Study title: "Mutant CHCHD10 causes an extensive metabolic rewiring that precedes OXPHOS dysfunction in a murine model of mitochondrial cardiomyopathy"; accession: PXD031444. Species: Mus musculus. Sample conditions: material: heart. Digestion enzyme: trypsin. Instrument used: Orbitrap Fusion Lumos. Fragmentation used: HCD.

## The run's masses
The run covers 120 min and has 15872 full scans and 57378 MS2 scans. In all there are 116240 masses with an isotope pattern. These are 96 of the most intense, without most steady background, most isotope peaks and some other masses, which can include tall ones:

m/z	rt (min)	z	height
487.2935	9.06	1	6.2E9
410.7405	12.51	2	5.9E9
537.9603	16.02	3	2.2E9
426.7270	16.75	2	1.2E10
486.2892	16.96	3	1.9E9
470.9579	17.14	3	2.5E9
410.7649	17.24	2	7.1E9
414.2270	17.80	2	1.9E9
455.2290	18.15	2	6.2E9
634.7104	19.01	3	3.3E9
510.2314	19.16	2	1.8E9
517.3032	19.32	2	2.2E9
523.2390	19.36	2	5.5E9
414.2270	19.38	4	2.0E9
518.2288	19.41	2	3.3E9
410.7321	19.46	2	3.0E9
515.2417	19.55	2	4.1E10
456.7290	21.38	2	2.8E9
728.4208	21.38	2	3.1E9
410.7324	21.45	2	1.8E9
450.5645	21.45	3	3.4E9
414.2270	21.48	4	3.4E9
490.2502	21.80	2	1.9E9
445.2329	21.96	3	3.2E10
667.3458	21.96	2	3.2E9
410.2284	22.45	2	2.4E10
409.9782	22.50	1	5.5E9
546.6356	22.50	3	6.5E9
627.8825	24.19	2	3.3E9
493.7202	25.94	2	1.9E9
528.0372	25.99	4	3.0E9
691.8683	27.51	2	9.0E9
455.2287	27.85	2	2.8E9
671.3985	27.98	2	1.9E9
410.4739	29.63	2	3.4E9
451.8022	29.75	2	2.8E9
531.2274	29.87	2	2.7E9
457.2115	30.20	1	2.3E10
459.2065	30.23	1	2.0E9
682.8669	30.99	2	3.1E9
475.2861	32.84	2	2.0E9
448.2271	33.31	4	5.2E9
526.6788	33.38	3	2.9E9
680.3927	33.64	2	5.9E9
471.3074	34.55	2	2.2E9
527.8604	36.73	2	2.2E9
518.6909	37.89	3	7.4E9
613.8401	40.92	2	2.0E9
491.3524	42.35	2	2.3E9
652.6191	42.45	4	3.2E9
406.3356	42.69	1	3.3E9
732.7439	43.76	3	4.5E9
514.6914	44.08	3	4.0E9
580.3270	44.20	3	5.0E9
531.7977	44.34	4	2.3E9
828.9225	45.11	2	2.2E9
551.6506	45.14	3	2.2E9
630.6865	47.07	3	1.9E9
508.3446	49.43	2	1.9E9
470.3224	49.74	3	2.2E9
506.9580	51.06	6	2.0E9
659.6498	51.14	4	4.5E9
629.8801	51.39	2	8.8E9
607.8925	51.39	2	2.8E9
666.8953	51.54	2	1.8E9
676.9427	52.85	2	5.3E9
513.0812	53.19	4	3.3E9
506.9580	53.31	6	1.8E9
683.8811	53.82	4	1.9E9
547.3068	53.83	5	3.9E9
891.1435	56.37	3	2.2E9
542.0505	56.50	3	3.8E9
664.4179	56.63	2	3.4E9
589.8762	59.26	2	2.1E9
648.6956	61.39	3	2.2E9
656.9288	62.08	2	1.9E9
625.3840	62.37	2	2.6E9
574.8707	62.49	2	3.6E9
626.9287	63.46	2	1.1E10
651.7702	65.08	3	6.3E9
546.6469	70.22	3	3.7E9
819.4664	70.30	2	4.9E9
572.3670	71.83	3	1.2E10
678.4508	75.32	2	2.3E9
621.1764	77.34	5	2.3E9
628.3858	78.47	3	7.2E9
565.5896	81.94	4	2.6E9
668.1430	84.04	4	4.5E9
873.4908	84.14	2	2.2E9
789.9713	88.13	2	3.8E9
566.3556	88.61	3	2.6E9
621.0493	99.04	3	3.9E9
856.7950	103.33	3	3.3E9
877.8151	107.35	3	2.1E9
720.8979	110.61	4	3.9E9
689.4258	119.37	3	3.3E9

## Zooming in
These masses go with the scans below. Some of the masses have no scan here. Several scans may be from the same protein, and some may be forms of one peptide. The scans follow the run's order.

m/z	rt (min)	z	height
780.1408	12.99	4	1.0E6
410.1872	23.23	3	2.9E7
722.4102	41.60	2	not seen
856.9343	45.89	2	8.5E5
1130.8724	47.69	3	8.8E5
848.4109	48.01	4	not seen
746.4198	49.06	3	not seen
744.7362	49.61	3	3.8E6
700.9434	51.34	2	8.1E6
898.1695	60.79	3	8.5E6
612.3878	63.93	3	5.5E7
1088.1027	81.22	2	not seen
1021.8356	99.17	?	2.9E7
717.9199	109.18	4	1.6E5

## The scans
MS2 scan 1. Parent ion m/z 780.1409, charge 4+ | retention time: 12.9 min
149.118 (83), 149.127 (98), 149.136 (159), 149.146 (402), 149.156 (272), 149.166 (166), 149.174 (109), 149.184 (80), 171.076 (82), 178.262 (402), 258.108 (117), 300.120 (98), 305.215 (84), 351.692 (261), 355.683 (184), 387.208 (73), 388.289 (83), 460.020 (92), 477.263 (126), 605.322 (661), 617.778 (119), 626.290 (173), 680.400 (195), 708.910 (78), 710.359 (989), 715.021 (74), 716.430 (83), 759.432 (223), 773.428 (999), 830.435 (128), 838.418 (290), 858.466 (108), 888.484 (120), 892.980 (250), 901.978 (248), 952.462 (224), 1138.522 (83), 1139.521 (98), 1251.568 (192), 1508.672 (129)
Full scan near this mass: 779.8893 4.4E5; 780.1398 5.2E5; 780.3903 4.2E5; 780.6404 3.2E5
Peaks accounted for:
477.263 b_2
605.322 b_4
830.435 b_7
680.400 b_9^2
708.910 b_10^2
773.428 b_11^2
858.466 b_13^2
901.978 b_14^2
710.359 y_7-64
838.418 y_9-64
952.462 y_10-64
1138.522 y_12-64
1251.568 y_13-64
1508.672 y_16-64
892.980 b_14-18^2
258.108 internal P[Oxidation]GS
300.120 internal GEP[Oxidation]
716.430 internal PK[TMTpro]GE
305.215 whole tag
1139.521 y_12-64 13C
What it could be:
* [TMTpro]-GDAGPAGPK[TMTpro]GEP[Oxidation]GSP[Oxidation]GENGAP[Oxidation]GQM[Oxidation]GPR - unlikely, 30%
* something else - likely, 70%
Source protein: Collagen alpha-1(I) chain (Col1a1, P11087), if the peptide is right

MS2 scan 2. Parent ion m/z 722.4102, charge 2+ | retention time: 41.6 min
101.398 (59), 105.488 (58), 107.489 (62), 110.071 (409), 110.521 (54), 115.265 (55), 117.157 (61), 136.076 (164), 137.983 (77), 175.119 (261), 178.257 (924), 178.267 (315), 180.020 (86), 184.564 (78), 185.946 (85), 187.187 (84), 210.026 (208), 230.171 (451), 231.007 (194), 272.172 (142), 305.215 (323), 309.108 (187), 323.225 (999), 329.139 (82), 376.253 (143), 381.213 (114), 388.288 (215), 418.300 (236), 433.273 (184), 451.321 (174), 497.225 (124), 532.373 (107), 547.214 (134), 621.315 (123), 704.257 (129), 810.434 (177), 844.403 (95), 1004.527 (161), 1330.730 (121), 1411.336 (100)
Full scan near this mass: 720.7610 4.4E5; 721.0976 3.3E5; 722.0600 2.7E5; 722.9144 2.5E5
Peaks accounted for: no assignments
What it could be: unidentified

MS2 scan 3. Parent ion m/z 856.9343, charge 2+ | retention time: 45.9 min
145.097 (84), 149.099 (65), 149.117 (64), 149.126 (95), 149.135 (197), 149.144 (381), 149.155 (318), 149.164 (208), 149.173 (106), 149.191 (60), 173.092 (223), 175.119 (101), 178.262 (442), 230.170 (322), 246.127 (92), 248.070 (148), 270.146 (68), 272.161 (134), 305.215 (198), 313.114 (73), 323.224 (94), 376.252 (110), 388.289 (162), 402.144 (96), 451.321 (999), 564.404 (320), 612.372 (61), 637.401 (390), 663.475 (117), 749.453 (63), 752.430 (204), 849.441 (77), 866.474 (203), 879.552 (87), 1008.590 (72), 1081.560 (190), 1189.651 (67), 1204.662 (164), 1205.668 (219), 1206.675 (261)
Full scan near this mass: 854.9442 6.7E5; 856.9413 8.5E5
Peaks accounted for:
451.321 y_1
637.401 y_2
752.430 y_3
866.474 y_4
1081.560 y_6
173.092 b_2
272.161 b_3
849.441 y_4-17
145.097 a_2
305.215 whole tag
What it could be:
* TAVSC[Carbamidomethyl]LSQNDWK[TMTpro] - confident, 99%
Source protein: DCN1-like protein 1 (Dcun1d1, Q9QZ73)

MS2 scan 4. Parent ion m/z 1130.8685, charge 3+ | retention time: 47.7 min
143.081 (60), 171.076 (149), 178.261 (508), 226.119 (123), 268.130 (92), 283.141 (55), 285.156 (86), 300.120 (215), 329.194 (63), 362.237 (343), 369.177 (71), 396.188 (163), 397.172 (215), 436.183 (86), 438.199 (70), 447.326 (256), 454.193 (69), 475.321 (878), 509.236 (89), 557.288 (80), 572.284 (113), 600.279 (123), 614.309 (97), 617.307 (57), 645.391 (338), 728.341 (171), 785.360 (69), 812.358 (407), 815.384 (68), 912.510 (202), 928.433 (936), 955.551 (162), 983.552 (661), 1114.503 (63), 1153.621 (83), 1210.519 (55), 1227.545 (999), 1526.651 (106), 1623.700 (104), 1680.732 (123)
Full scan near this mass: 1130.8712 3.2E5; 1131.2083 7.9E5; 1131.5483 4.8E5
Peaks accounted for:
329.194 y_3
557.288 y_5
614.309 y_6
815.384 y_9
928.433 y_10
1114.503 y_12
1227.545 y_13
1526.651 y_16
1623.700 y_17
812.358 y_17^2
1680.732 y_18
362.237 b_1
475.321 b_2
645.391 b_4
912.510 b_7
983.552 b_8
1153.621 b_10
1210.519 y_13-17
447.326 a_2
955.551 a_8
143.081 internal P[Oxidation]G-28
171.076 internal P[Oxidation]G
226.119 internal PQ
268.130 internal P[Oxidation]GP
283.141 internal GPQ
300.120 internal P[Oxidation]GE
396.188 internal P[Oxidation]GPQ
397.172 internal PP[Oxidation]GE
438.199 internal P[Oxidation]GPP[Oxidation]G
509.236 internal P[Oxidation]GPP[Oxidation]GA
600.279 internal P[Oxidation]GPQGF
What it could be:
* [TMTpro]-GLP[Oxidation]GPP[Oxidation]GAP[Oxidation]GPQGFQGPP[Oxidation]GEP[Oxidation]GEP[Oxidation]GGSGPMGPR - likely, 65%
* something else - unlikely, 35%
Source protein: Collagen alpha-1(I) chain (Col1a1, P11087), if the peptide is right

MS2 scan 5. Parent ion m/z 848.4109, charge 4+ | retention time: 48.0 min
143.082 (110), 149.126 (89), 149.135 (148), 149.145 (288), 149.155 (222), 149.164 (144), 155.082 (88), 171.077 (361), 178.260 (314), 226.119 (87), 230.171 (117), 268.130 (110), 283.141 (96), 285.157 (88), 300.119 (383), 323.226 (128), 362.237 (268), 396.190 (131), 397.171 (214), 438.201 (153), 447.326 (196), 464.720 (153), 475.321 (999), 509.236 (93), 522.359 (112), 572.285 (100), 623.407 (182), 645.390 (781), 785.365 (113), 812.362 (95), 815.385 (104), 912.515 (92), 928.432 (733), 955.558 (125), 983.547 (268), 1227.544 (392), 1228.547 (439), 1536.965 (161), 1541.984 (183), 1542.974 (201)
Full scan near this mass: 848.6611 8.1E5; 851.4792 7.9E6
Peaks accounted for:
815.385 y_9
928.432 y_10
464.720 y_10^2
1227.544 y_13
812.362 y_17^2
362.237 b_1
475.321 b_2
645.390 b_4
912.515 b_7
983.547 b_8
447.326 a_2
955.558 a_8
143.082 internal P[Oxidation]G-28
155.082 internal PG
171.077 internal P[Oxidation]G
226.119 internal PQ
268.130 internal GP[Oxidation]P
283.141 internal GPQ
300.119 internal P[Oxidation]GE
396.190 internal P[Oxidation]GPQ
397.171 internal PP[Oxidation]GE
438.201 internal P[Oxidation]GP[Oxidation]PG
509.236 internal P[Oxidation]GP[Oxidation]PGA
1228.547 y_13 13C
What it could be:
* [TMTpro]-GLP[Oxidation]GP[Oxidation]PGAP[Oxidation]GPQGFQGPP[Oxidation]GEP[Oxidation]GEP[Oxidation]GGSGPMGPR - unlikely, 20%
* [TMTpro]-GLP[Oxidation]GPP[Oxidation]GAP[Oxidation]GPQGFQGP[Oxidation]PGEP[Oxidation]GEP[Oxidation]GGSGPMGPR - unlikely, 15%
* something else - likely, 65%
These differ only in where the modification sits.
Source protein: Collagen alpha-1(I) chain (Col1a1, P11087), if the peptide is right

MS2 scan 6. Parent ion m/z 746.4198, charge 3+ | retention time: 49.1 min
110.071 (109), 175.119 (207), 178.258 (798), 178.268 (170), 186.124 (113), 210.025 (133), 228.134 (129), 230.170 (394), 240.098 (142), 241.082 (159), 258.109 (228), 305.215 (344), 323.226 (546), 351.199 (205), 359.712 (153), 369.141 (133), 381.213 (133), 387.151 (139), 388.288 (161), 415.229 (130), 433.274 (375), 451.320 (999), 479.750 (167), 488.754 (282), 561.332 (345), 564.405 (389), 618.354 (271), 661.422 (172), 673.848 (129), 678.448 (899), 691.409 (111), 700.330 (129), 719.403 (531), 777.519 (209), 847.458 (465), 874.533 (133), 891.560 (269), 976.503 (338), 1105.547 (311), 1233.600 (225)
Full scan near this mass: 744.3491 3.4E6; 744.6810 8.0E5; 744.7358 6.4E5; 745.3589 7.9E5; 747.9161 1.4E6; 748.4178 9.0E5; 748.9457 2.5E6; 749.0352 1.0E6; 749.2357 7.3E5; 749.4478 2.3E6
Peaks accounted for:
451.320 y_1
564.405 y_2
678.448 y_3
777.519 y_4
891.560 y_5
433.274 b_1
561.332 b_2
618.354 b_3
719.403 b_4
847.458 b_5
976.503 b_6
1105.547 b_7
1233.600 b_8
661.422 y_3-17
874.533 y_5-17
691.409 a_4
228.134 internal LN
240.098 internal QE-18
258.109 internal QE
369.141 internal QEE-18
387.151 internal QEE
305.215 whole tag
What it could be:
* [TMTpro]-QQGTQEEQLNVNLK[TMTpro] - confident, 99%
Source protein: Basal cell adhesion molecule (Bcam, Q9R069)

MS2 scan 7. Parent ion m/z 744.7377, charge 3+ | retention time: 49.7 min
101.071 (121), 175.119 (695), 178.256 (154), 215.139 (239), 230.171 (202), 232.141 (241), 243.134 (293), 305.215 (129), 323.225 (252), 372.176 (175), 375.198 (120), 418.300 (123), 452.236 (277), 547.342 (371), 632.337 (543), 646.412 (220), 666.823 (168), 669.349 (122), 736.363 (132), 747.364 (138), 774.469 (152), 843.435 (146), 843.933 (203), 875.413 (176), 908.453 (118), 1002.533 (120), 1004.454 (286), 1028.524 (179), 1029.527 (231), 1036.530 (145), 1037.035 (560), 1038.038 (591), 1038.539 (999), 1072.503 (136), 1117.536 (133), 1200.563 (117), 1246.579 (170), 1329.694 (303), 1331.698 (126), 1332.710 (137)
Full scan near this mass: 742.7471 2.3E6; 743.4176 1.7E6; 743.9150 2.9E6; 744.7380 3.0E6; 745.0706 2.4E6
Peaks accounted for:
175.119 y_1
632.337 y_5
747.364 y_6
452.236 y_7^2
843.435 y_14^2
418.300 b_1
547.342 b_2
646.412 b_3
774.469 b_4
1072.503 y_9-17
1200.563 y_10-17
101.071 imm(Q)
305.215 whole tag
843.933 y_14^2 13C
What it could be:
* [TMTpro]-LEVQQLQADRDSLQER - confident, 99%
Source protein: Nestin (Nes, Q6P5H2)

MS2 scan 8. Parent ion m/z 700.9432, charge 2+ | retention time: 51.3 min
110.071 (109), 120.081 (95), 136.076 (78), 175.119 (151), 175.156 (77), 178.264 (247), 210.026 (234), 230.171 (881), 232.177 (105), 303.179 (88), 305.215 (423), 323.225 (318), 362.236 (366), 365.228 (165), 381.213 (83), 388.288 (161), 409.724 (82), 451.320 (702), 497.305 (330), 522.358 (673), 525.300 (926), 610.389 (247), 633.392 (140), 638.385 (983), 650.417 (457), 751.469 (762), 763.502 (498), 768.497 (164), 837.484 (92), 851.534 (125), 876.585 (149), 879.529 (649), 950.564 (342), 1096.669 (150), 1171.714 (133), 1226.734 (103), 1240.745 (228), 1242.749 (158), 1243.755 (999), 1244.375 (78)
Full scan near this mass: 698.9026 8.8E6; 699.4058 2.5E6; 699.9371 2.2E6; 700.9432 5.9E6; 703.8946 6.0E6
Peaks accounted for:
451.320 y_1
522.358 y_2
650.417 y_3
763.502 y_4
876.585 y_5
362.236 b_1
525.300 b_2
638.385 b_3
751.469 b_4
879.529 b_5
950.564 b_6
633.392 y_3-17
497.305 a_2
610.389 a_3
851.534 a_5
136.076 imm(Y)
305.215 whole tag
What it could be:
* [TMTpro]-GYILQAK[TMTpro] - confident, 99%
Source protein: Glutamate--cysteine ligase regulatory subunit (Gclm, O09172)

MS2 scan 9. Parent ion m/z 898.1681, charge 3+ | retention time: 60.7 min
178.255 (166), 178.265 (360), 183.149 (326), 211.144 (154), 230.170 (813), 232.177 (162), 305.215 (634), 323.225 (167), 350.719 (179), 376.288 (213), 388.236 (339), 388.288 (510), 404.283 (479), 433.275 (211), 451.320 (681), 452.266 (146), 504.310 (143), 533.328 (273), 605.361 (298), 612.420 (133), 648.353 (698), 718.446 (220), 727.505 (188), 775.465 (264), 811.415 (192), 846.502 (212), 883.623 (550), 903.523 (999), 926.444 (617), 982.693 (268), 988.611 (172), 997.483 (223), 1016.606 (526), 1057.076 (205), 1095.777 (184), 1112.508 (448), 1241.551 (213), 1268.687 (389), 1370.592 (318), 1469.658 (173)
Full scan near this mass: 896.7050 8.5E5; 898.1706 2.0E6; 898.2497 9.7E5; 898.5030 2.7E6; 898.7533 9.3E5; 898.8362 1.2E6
Peaks accounted for:
451.320 y_1
883.623 y_2
982.693 y_3
1095.777 y_4
612.420 y_5^2
404.283 b_1
533.328 b_2
648.353 b_3
811.415 b_4
926.444 b_5
997.483 b_6
1112.508 b_7
1241.551 b_8
1370.592 b_9
1469.658 b_10
376.288 a_1
305.215 whole tag
What it could be:
* [TMTpro]-VEDYDADEEVQLVK[TMTpro]K[TMTpro] - confident, 99%
Source protein: Basal cell adhesion molecule (Bcam, Q9R069)

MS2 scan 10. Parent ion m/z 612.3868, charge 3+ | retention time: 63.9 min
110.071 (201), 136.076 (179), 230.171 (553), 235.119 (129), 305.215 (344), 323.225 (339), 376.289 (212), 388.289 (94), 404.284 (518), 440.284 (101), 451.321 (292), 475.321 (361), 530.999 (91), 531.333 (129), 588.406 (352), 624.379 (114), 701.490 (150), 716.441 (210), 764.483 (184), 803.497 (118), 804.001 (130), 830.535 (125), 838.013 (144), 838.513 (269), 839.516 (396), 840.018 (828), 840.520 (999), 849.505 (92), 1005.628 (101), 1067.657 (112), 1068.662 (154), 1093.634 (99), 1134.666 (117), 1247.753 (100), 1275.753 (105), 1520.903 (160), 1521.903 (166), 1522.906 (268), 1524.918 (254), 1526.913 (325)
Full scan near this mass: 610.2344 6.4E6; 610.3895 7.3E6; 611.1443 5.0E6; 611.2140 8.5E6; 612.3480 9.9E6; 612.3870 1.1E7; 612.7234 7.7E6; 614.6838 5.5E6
Peaks accounted for:
1134.666 y_7
1247.753 y_8
624.379 y_8^2
475.321 b_2
588.406 b_3
701.490 b_4
305.215 whole tag
What it could be:
* [TMTpro]-LGLLMPEK[TMTpro]VAR - probable, 90%
Source protein: Xylosyltransferase 1 (Xylt1, Q811B1)

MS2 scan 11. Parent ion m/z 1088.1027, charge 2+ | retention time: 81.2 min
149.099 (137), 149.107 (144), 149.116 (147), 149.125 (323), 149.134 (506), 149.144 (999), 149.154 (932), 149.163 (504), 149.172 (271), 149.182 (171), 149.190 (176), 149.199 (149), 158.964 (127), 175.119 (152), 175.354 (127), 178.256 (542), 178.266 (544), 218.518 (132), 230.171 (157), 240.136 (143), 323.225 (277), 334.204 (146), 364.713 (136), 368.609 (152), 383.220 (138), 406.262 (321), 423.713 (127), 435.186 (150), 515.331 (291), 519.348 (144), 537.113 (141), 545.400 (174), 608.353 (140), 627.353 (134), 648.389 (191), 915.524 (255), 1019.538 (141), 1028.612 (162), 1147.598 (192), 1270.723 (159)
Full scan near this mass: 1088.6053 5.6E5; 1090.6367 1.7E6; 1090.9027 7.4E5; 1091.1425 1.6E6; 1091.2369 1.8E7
Peaks accounted for:
175.119 y_1
515.331 y_5
915.524 y_9
1028.612 y_10
1270.723 y_12
406.262 b_1
519.348 b_2
648.389 b_3
1019.538 b_6
1147.598 b_7
627.353 y_6-17
What it could be:
* [TMTpro]-TLEEQNQLLSAELGGLR - confident, 99%
Source protein: Nestin (Nes, Q6P5H2)

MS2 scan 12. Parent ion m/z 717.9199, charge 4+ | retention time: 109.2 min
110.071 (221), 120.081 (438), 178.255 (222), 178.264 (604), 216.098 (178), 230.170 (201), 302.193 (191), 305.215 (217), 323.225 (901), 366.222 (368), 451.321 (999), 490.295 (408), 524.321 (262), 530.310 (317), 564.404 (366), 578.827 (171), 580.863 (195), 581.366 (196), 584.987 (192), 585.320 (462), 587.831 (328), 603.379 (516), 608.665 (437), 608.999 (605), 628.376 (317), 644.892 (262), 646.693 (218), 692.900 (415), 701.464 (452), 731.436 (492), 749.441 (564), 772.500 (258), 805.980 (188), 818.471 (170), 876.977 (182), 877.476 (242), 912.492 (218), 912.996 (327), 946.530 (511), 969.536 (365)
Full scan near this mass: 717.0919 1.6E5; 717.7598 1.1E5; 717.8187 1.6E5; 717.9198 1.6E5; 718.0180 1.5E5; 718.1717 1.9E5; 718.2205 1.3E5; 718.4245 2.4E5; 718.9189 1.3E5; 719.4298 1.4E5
Peaks accounted for:
451.321 y_1
564.404 y_2
701.464 y_3
772.500 y_4
628.376 y_9^2
692.900 y_10^2
749.441 y_11^2
805.980 y_12^2
490.295 b_2
603.379 b_3
731.436 b_4
818.471 b_5
946.530 b_6
216.098 internal QS
110.071 imm(H)
305.215 whole tag
What it could be:
* [TMTpro]-QGLQSQIAQILEGGQQLAHLK[TMTpro] - confident, 99%
Source protein: Nestin (Nes, Q6P5H2)

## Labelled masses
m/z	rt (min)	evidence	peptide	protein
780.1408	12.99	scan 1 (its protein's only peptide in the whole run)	[TMTpro]-GDAGPAGPK[TMTpro]GEP[Oxidation]GSP[Oxidation]GENGAP[Oxidation]GQM[Oxidation]GPR (only a guess)	Col1a1, if the peptide is right (rests on one peptide)
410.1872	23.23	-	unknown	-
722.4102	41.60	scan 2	unknown	-
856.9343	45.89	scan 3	TAVSC[Carbamidomethyl]LSQNDWK[TMTpro]	Dcun1d1
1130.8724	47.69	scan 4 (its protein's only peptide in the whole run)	[TMTpro]-GLP[Oxidation]GPP[Oxidation]GAP[Oxidation]GPQGFQGPP[Oxidation]GEP[Oxidation]GEP[Oxidation]GGSGPMGPR (uncertain)	Col1a1, if the peptide is right (rests on one peptide)
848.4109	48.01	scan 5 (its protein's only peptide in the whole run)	[TMTpro]-GLP[Oxidation]GP[Oxidation]PGAP[Oxidation]GPQGFQGPP[Oxidation]GEP[Oxidation]GEP[Oxidation]GGSGPMGPR (only a guess)	Col1a1, if the peptide is right (rests on one peptide)
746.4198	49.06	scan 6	[TMTpro]-QQGTQEEQLNVNLK[TMTpro]	Bcam
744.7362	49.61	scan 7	[TMTpro]-LEVQQLQADRDSLQER	Nes
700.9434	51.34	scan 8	[TMTpro]-GYILQAK[TMTpro]	Gclm
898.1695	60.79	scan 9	[TMTpro]-VEDYDADEEVQLVK[TMTpro]K[TMTpro]	Bcam
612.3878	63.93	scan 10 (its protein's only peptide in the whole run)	[TMTpro]-LGLLMPEK[TMTpro]VAR	Xylt1 (rests on one peptide)
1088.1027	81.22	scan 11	[TMTpro]-TLEEQNQLLSAELGGLR	Nes
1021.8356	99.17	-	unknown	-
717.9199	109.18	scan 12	[TMTpro]-QGLQSQIAQILEGGQQLAHLK[TMTpro]	Nes

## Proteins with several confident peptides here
- Scans 6 and 9: 2 peptides of Basal cell adhesion molecule (Bcam, Q9R069). These scans cover residues 299-312 and 332-346 of its 622 residues.
- Scans 7, 11 and 12: 3 peptides of Nestin (Nes, Q6P5H2). These scans cover residues 28-44, 224-239 and 273-293 of its 1864 residues.